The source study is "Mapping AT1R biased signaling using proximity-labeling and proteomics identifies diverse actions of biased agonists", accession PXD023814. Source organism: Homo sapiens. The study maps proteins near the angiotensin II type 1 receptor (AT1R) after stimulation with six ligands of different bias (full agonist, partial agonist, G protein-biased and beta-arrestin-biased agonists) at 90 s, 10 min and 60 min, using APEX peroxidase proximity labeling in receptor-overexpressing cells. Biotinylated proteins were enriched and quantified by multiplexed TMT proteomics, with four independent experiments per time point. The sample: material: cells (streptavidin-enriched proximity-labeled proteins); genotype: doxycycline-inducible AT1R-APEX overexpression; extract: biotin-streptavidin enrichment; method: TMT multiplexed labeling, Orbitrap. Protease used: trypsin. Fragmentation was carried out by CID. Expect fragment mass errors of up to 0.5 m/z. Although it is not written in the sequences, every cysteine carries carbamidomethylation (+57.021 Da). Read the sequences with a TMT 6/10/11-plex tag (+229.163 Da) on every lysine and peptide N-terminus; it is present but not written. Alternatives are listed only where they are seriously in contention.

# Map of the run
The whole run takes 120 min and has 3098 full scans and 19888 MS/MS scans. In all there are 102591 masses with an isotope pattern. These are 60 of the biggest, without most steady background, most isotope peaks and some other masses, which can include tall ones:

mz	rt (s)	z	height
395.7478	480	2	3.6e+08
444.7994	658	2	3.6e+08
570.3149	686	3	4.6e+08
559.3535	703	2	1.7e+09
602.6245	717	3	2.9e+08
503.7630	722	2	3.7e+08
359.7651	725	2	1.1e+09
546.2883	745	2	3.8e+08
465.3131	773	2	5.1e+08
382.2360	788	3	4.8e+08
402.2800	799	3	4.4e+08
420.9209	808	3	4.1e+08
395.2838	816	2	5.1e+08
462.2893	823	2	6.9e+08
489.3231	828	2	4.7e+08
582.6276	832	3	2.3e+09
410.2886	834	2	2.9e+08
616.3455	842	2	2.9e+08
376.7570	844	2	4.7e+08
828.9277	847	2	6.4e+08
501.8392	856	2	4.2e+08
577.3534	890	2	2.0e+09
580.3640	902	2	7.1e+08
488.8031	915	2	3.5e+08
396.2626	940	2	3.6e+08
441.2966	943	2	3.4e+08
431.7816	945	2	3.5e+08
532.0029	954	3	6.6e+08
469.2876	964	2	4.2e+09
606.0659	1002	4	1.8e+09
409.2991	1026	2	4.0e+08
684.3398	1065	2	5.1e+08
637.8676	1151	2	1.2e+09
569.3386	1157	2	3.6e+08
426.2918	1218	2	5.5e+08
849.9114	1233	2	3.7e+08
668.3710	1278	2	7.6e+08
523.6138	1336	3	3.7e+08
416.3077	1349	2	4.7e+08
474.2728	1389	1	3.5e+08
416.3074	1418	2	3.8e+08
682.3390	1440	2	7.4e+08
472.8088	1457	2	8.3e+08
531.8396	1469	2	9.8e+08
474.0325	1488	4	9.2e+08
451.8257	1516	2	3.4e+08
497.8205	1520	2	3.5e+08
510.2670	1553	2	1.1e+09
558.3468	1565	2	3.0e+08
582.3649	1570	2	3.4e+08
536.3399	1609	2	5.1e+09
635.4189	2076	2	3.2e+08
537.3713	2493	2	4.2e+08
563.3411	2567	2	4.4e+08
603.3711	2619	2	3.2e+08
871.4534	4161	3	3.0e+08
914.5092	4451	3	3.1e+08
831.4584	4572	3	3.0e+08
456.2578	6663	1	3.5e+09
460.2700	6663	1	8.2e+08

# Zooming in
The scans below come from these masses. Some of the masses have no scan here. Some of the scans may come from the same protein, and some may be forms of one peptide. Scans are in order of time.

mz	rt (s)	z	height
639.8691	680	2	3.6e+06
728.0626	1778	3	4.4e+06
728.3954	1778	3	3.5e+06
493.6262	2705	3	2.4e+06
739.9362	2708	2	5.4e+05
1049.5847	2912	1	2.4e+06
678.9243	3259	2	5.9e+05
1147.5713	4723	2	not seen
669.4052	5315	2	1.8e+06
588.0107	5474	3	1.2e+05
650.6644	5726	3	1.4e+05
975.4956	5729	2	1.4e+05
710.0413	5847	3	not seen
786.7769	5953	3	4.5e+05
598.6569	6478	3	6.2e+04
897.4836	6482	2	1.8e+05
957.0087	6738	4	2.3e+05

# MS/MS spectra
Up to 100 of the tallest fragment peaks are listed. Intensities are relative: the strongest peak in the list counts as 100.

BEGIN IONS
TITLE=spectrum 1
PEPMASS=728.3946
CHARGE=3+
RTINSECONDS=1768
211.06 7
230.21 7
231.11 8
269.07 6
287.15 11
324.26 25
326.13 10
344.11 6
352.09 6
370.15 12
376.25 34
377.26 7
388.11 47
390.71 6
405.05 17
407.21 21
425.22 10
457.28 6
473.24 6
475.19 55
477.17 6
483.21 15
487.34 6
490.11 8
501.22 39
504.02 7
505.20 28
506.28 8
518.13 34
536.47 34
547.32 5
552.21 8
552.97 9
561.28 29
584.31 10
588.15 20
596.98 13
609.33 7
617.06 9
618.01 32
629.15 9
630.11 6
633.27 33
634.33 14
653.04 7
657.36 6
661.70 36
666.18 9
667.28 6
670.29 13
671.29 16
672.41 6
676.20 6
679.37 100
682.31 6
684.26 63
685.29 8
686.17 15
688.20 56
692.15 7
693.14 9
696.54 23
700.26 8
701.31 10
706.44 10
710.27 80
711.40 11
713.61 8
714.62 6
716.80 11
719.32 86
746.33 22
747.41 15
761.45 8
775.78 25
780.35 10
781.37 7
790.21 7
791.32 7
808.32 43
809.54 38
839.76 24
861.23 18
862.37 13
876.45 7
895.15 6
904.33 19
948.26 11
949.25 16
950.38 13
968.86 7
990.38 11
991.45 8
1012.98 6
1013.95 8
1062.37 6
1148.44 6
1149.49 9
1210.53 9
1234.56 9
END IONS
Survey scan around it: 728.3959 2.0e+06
Ions assigned: 376.25: y1; 505.20: y2; 1062.37: y7; 1149.49: y8; 688.20: y10++; 584.31: b3; 671.29: b4; 808.32: b5; 518.13: b7++; 561.28: b8++; 596.98: b9++; 661.70: b10++; 719.32: b11++; 775.78: b12++; 839.76: b13++; 904.33: b14++; 552.21: b8-H2O++; 377.26: y1 isotope; 506.28: y2 isotope; 672.41: b4 isotope
Proposed sequence: LIQSHPESAEDLQ[+0.9840]EK
P(correct): 0.85
Alternative assignments: something else (0.15)
Protein: Spectrin alpha chain, non-erythrocytic 1 (SPTAN1, Q13813)

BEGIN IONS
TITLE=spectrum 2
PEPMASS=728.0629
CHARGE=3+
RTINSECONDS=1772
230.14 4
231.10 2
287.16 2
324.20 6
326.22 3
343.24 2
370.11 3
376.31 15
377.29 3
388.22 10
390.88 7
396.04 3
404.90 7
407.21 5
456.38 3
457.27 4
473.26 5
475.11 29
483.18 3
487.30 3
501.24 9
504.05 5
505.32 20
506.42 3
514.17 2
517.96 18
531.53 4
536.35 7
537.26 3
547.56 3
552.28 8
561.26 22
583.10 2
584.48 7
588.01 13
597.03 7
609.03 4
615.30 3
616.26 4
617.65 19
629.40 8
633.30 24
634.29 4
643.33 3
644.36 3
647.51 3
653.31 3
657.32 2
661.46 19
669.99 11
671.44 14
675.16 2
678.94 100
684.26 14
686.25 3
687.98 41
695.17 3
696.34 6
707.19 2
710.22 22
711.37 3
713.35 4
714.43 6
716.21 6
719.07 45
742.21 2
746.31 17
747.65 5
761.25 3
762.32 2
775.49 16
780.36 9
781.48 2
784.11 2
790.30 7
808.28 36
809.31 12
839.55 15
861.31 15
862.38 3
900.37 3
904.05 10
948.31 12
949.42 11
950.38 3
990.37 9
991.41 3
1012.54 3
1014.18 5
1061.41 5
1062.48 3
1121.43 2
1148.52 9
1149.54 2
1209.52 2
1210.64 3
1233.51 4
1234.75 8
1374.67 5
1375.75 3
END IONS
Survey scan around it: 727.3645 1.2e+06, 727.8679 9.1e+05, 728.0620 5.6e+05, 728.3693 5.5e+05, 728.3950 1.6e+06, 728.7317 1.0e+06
Against scan 1, this peptide measures about 1.00 Da lighter. Recurring here: scan 1's b10++, b11++, b12++, b13++, b14++, y1, y2 and y10++.
Ions assigned: 376.31: y1; 505.32: y2; 633.30: y3; 746.31: y4; 861.31: y5; 990.37: y6; 1061.41: y7; 1148.52: y8; 1374.67: y10; 687.98: y10++; 343.24: b1; 456.38: b2; 584.48: b3; 671.44: b4; 808.28: b5; 517.96: b7++; 1121.43: b8; 561.26: b8++; 661.46: b10++; 719.07: b11++; 775.49: b12++; 839.55: b13++; 904.05: b14++; 615.30: y3-H2O; 678.94: y10-H2O++; 588.01: b9-H2O++; 780.36: a5; 710.22: b11-H2O++ or b11-NH3++; 377.29: y1 isotope; 506.42: y2 isotope; 634.29: y3 isotope; 809.31: b5 isotope; 862.38: y5 isotope; 991.41: y6 isotope; 1062.48: y7 isotope; 1149.54: y8 isotope; 1375.75: y10 isotope
Proposed sequence: LIQSHPESAEDLQEK
P(correct): 0.99
Protein: Spectrin alpha chain, non-erythrocytic 1 (SPTAN1, Q13813)

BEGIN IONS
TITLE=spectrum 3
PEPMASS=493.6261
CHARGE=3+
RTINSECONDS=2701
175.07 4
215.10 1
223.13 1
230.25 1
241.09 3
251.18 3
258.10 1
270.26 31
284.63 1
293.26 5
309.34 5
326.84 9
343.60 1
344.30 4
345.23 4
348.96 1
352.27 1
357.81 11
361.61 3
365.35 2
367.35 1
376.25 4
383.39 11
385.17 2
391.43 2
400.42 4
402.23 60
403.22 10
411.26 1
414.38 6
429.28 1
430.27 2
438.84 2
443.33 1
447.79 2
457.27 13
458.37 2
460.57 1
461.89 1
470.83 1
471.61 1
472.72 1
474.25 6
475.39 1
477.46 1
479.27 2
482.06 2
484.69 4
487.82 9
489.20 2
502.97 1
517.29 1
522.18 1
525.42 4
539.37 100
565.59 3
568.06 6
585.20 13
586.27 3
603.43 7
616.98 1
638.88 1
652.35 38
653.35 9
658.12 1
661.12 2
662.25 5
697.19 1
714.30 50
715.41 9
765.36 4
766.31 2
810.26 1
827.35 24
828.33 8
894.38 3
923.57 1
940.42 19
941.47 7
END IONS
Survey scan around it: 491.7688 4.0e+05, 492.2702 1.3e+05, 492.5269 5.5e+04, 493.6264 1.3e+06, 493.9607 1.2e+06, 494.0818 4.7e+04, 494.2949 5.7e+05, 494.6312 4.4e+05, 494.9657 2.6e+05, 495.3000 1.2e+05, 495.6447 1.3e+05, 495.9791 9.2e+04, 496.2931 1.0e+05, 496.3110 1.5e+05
Ions assigned: 175.07: y1; 345.23: y3; 402.23: y4; 270.26: y5++; 652.35: y6; 326.84: y6++; 765.36: y7; 383.39: y7++; 894.38: y8; 447.79: y8++; 344.30: b1; 457.27: b2; 585.20: b3; 714.30: b4; 357.81: b4++; 827.35: b5; 414.38: b5++; 940.42: b6; 603.43: b9++; 539.37: b7++ or y5; 487.82: precursor-H2O+++; 403.22: y4 isotope; 458.37: b2 isotope; 586.27: b3 isotope; 653.35: y6 isotope; 715.41: b4 isotope; 766.31: y7 isotope; 828.33: b5 isotope; 941.47: b6 isotope
Proposed sequence: NLQEILHGAVR
P(correct): 0.99
Protein: Epidermal growth factor receptor (EGFR, P00533)

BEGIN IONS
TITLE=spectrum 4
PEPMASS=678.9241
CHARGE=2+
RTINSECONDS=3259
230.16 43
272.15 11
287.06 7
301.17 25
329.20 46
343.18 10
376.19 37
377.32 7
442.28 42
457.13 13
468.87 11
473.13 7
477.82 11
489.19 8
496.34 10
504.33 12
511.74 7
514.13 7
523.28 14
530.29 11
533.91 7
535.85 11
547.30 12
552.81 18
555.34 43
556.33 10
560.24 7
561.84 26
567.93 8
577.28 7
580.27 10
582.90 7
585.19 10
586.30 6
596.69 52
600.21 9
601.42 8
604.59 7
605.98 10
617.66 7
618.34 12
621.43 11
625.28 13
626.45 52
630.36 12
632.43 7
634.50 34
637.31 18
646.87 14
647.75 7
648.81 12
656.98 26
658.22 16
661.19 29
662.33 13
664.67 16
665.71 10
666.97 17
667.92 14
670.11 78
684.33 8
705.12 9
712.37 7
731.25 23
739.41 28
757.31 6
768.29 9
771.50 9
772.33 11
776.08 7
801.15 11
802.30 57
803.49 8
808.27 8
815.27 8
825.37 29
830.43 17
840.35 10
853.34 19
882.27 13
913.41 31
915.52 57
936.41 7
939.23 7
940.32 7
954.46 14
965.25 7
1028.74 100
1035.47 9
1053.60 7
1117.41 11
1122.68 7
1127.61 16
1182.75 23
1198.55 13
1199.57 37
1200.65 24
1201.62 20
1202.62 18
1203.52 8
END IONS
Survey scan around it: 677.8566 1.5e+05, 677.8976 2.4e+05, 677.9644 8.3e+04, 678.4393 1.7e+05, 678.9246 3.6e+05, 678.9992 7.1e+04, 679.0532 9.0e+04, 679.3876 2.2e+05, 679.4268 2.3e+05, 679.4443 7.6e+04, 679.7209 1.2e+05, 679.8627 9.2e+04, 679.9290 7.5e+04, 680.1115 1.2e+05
Ions assigned: 504.33: y4; 618.34: y5; 731.25: y6; 802.30: y7; 915.52: y8; 1028.74: y9; 329.20: b1; 442.28: b2; 555.34: b3; 626.45: b4; 739.41: b5; 853.34: b6; 954.46: b7; 1053.60: b8; 1182.75: b9; 287.06: y2-NH3; 301.17: a1; 670.11: precursor-H2O++; 556.33: b3 isotope; 803.49: y7 isotope
Proposed sequence: VLIALNTVER
P(correct): 0.99
Protein: Epidermal growth factor receptor (EGFR, P00533)

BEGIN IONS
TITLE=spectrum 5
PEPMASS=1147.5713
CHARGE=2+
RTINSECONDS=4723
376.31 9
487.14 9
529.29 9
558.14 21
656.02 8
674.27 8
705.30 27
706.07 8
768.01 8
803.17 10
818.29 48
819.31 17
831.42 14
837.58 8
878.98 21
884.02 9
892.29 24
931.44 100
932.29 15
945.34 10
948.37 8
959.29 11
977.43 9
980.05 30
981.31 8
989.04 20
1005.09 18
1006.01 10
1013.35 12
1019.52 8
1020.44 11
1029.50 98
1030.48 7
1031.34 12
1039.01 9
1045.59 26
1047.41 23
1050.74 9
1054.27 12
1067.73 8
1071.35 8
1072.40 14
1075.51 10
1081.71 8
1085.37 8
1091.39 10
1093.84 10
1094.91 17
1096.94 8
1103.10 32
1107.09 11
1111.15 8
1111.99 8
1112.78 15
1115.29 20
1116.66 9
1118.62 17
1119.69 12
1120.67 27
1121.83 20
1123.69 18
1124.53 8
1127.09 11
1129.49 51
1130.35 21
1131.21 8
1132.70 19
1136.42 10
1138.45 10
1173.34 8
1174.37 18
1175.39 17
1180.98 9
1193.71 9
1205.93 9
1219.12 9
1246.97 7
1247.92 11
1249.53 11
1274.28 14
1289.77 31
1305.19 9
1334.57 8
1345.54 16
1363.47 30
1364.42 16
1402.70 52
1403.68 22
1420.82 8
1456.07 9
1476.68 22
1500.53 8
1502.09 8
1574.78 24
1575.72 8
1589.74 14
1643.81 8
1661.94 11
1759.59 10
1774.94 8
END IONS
Ions assigned: 892.29: y9; 1249.53: y12; 1363.47: y13; 1476.68: y14; 1589.74: y15; 487.14: b2; 558.14: b3; 705.30: b4; 818.29: b5; 931.44: b6; 1045.59: b7; 1174.37: b8; 1289.77: b9; 1402.70: b10; 1574.78: b12; 1661.94: b13; 1774.94: b14; 1345.54: y13-H2O; 1643.81: b13-H2O; 1138.45: precursor-H2O++; 819.31: b5 isotope; 932.29: b6 isotope; 1175.39: b8 isotope; 1364.42: y13 isotope; 1403.68: b10 isotope; 1575.72: b12 isotope
Proposed sequence: QEAFLLNEDLGDSLDSVEA
P(correct): 0.99
Protein: Spectrin alpha chain, non-erythrocytic 1 (SPTAN1, Q13813)

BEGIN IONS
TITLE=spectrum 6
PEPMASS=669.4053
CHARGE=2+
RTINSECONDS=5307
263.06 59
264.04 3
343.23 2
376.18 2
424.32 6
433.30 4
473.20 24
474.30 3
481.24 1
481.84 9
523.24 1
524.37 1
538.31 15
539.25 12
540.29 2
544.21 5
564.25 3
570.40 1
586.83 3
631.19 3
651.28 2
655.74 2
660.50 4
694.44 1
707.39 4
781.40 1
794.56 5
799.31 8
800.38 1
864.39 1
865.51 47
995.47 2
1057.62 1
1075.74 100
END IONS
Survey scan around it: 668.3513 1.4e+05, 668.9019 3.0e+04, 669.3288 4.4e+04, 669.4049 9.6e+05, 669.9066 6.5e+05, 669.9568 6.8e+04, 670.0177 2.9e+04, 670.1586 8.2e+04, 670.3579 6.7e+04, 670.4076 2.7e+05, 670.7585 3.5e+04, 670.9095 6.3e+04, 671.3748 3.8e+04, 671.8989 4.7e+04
Ions assigned: 263.06: y2; 376.18: y3; 473.20: y4; 544.21: y5; 631.19: y6; 799.31: y8; 707.39: b5; 794.56: b6; 865.51: b7; 1075.74: b9; 660.50: precursor-H2O++; 474.30: y4 isotope; 800.38: y8 isotope
Proposed sequence: LPVPASAPIPF
P(correct): 0.99
Protein: Choline transporter-like protein 1 (SLC44A1, Q8WWI5)

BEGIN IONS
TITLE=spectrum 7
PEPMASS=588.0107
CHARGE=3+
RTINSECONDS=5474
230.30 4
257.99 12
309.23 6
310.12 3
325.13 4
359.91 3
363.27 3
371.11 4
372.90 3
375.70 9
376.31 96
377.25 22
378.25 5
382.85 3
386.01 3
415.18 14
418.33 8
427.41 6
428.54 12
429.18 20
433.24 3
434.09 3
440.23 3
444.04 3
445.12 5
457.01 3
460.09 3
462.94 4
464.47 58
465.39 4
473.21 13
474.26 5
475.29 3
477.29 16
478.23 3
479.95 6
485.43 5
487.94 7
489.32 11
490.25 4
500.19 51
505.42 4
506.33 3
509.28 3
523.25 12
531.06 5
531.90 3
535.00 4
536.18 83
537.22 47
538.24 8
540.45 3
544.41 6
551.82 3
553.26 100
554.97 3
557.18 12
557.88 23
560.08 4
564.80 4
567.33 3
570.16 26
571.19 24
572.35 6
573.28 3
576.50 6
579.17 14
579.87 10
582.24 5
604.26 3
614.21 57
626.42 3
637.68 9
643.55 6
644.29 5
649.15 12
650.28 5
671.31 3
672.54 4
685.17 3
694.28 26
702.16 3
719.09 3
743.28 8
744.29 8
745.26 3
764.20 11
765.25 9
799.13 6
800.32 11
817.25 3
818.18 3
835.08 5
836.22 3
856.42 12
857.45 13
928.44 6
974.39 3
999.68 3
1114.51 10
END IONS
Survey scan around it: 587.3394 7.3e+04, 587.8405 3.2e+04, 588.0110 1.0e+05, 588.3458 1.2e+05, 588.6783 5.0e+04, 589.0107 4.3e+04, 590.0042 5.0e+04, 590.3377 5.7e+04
Ions assigned: 376.31: y1; 536.18: y2; 649.15: y3; 764.20: y4; 743.28: b5; 856.42: b6; 429.18: b6++; 464.47: b7++; 500.19: b8++; 557.18: b9++; 614.21: b10++; 694.28: b11++; 553.26: b3-H2O; 377.25: y1 isotope; 650.28: y3 isotope
Proposed sequence: DILTAIAADLCK
P(correct): 0.99
Protein: Aldehyde dehydrogenase family 3 member A2 (ALDH3A2, P51648)

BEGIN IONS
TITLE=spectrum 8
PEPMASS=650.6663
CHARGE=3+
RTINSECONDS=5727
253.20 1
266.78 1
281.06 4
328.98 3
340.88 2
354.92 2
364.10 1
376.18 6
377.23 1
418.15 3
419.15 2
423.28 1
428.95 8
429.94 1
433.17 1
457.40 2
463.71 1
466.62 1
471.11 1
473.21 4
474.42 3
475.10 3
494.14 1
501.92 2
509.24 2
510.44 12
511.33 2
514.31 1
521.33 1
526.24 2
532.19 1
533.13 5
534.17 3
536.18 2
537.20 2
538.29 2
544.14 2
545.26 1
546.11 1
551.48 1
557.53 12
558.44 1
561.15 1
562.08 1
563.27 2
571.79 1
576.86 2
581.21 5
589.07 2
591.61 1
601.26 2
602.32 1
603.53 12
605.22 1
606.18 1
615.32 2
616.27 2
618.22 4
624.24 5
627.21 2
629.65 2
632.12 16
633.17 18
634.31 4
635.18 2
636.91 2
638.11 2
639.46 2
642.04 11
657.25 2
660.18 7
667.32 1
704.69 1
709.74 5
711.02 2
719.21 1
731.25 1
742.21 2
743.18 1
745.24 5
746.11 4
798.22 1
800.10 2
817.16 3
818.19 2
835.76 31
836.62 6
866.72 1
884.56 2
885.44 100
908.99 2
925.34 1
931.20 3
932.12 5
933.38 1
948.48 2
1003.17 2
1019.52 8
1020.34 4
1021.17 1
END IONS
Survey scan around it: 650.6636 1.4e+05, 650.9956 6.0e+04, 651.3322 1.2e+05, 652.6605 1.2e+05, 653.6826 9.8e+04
Ions assigned: 281.06: y2; 418.15: y3; 533.13: y4; 632.12: y5; 745.24: y6; 544.14: b3; 657.25: b4; 1019.52: b7; 510.44: b7++; 603.53: b8++; 835.76: b12++; 885.44: b13++; 1020.34: b7 isotope
Proposed sequence: LNSLCMAWLVDHVY
P(correct): 0.99
Protein: Serine/threonine-protein phosphatase 2A 65 kDa regulatory subunit A alpha isoform (PPP2R1A, P30153) (or a close relative)

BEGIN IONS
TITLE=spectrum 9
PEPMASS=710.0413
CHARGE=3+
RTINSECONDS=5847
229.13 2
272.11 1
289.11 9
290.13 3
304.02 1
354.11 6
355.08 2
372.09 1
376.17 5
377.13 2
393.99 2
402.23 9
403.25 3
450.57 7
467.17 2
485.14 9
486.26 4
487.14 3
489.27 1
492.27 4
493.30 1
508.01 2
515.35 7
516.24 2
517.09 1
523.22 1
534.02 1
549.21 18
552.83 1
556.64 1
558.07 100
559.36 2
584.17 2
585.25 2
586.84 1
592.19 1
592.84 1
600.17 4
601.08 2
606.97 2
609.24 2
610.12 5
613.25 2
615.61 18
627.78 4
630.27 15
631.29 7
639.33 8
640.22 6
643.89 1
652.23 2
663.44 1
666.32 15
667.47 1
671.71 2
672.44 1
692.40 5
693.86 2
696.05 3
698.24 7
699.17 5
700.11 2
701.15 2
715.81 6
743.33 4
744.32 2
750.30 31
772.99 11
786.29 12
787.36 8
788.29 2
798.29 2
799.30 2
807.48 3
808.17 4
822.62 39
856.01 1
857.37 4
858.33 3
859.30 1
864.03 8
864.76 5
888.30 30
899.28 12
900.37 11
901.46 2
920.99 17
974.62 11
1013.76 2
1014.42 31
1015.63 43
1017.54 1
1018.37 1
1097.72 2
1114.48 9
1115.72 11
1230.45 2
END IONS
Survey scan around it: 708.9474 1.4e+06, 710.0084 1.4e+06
Ions assigned: 289.11: y2; 402.23: y3; 515.35: y4; 630.27: y5; 743.33: y6; 857.37: y7; 1114.48: y9; 558.07: y9++; 615.61: y10++; 671.71: y11++; 492.27: b2; 639.33: b3; 786.29: b4; 1014.42: b6; 750.30: b10++; 807.48: b11++; 864.03: b12++; 798.29: b11-H2O++; 549.21: y9-NH3++ or y9-H2O++; 403.25: y3 isotope; 493.30: b2 isotope; 516.24: y4 isotope; 631.29: y5 isotope; 744.32: y6 isotope; 858.33: y7 isotope
Proposed sequence: YVFFLDPCNLDLINR
P(correct): 0.99
Protein: Choline transporter-like protein 1 (SLC44A1, Q8WWI5)

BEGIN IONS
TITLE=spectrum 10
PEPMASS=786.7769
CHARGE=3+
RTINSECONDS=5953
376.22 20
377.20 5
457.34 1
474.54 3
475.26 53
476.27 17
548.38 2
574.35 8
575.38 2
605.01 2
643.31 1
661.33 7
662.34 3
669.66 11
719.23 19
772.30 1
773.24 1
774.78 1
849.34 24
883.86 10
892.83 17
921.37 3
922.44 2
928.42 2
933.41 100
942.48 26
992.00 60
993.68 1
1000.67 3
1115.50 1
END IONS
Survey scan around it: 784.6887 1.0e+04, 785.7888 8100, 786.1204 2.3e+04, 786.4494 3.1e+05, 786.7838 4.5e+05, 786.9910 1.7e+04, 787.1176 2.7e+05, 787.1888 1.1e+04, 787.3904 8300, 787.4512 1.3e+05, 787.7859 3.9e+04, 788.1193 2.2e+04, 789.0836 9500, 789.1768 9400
Ions assigned: 376.22: y1; 475.26: y2; 574.35: y3; 921.37: y6; 669.66: b10++; 719.23: b11++; 849.34: b13++; 892.83: b14++; 942.48: b15++; 992.00: b16++; 883.86: b14-H2O++; 933.41: b15-H2O++; 377.20: y1 isotope; 476.27: y2 isotope; 922.44: y6 isotope
Proposed sequence: N[+0.9840]PHVALYALEVMESVVK
P(correct): 0.85
Alternative assignments: something else (0.15)
Protein: Hepatocyte growth factor-regulated tyrosine kinase substrate (HGS, O14964)

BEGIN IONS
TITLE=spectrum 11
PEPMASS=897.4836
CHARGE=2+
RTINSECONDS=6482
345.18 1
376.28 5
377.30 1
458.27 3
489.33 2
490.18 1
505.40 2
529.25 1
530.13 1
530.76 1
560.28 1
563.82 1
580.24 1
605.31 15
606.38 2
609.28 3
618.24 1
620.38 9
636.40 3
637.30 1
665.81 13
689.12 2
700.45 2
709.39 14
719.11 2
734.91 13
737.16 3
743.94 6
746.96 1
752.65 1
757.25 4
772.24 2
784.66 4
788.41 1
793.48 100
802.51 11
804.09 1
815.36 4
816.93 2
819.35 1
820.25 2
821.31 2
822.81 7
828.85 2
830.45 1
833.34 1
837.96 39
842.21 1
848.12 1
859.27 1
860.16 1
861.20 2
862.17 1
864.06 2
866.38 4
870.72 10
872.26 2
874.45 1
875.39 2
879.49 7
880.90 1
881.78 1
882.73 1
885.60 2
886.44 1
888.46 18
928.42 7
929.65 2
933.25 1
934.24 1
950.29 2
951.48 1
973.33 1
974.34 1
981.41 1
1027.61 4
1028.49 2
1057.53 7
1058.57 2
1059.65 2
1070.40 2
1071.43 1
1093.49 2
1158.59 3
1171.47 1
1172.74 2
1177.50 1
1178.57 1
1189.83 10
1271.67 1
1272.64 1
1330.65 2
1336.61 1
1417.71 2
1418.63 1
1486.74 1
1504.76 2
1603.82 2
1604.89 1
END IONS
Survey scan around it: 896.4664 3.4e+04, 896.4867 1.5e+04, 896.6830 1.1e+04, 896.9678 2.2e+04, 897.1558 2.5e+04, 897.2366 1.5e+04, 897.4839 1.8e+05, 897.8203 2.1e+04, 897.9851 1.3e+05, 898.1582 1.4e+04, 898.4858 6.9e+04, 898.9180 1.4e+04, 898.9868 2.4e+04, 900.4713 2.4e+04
Ions assigned: 737.16: y7; 866.38: y8; 1189.83: y11; 458.27: b2; 605.31: b3; 815.36: b5; 928.42: b6; 1057.53: b7; 1330.65: b9; 888.46: precursor-H2O++; 606.38: b3 isotope; 1058.57: b7 isotope
Proposed sequence: DLFPLLECLSSVAT
P(correct): 0.99
Protein: Transportin-1 (TNPO1, Q92973) (or a close relative)

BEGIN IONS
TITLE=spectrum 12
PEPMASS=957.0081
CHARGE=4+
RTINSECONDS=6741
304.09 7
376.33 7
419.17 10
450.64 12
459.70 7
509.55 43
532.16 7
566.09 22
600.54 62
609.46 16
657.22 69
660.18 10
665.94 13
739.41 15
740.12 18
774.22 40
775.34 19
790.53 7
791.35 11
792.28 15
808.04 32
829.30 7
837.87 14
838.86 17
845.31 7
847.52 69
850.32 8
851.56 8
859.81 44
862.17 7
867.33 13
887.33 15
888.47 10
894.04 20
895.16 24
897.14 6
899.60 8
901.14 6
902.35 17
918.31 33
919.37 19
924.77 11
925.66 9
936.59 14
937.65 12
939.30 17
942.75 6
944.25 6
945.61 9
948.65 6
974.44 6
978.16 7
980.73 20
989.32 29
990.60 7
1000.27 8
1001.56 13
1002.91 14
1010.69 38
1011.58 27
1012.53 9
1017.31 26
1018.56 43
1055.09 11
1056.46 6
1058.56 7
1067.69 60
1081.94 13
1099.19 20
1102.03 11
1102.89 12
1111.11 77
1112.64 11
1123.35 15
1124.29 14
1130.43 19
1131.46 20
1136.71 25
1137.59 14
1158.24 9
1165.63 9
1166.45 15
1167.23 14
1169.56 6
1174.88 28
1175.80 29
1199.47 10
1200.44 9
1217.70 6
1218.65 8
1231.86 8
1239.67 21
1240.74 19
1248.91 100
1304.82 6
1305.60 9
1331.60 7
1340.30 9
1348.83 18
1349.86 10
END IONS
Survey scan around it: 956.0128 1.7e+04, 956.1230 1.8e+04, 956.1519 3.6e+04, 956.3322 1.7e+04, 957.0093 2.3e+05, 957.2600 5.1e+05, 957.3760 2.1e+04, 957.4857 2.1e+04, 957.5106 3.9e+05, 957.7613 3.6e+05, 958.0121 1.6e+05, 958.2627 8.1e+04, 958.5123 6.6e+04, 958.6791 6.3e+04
Ions assigned: 304.09: y2; 419.17: y3; 532.16: y4; 660.18: y5; 774.22: y6; 887.33: y7; 859.81: y14++; 1010.69: y17++; 1304.82: y22++; 918.31: b7; 1017.31: b8; 1130.43: b9; 1217.70: b10; 1348.83: b23++; 829.30: b6-H2O; 1199.47: b10-H2O; 775.34: y6 isotope; 888.47: y7 isotope; 919.37: b7 isotope; 1200.44: b10-H2O isotope
Proposed sequence: SITNDSAVLSLFQSINGMHPQLLELLNQLDER
P(correct): 0.99
Protein: Hepatocyte growth factor-regulated tyrosine kinase substrate (HGS, O14964)

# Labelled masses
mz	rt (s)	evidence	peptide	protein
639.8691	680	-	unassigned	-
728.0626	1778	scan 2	LIQSHPESAEDLQEK	SPTAN1
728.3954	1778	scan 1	LIQSHPESAEDLQ[+0.9840]EK	SPTAN1
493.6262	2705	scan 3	NLQEILHGAVR	EGFR
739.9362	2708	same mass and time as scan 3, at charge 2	NLQEILHGAVR	EGFR
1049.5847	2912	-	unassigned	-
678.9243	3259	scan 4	VLIALNTVER	EGFR
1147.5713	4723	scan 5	QEAFLLNEDLGDSLDSVEA	SPTAN1
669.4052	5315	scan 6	LPVPASAPIPF	SLC44A1
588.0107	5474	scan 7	DILTAIAADLCK	ALDH3A2
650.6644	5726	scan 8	LNSLCMAWLVDHVY	PPP2R1A (or a close relative)
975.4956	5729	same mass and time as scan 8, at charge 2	LNSLCMAWLVDHVY	PPP2R1A (or a close relative)
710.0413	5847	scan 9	YVFFLDPCNLDLINR	SLC44A1
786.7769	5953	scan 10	N[+0.9840]PHVALYALEVMESVVK	HGS
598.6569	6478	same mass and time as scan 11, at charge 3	DLFPLLECLSSVAT	TNPO1 (or a close relative)
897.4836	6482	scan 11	DLFPLLECLSSVAT	TNPO1 (or a close relative)
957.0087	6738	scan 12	SITNDSAVLSLFQSINGMHPQLLELLNQLDER	HGS

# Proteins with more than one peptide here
- Scans 1, 2 and 5: 2 peptides of Spectrin alpha chain, non-erythrocytic 1 (SPTAN1, Q13813). These scans cover residues 486-504 and 1299-1313 of its 2472 residues.
- Scans 3 and 4: 2 peptides of Epidermal growth factor receptor (EGFR, P00533). These scans cover residues 89-98 and 139-149 of its 1210 residues.
- Scans 6 and 9: 2 peptides of Choline transporter-like protein 1 (SLC44A1, Q8WWI5). These scans cover residues 91-105 and 162-172 of its 657 residues.
- Scans 10 and 12: 2 peptides of Hepatocyte growth factor-regulated tyrosine kinase substrate (HGS, O14964). These scans cover residues 57-73 and 432-463 of its 777 residues.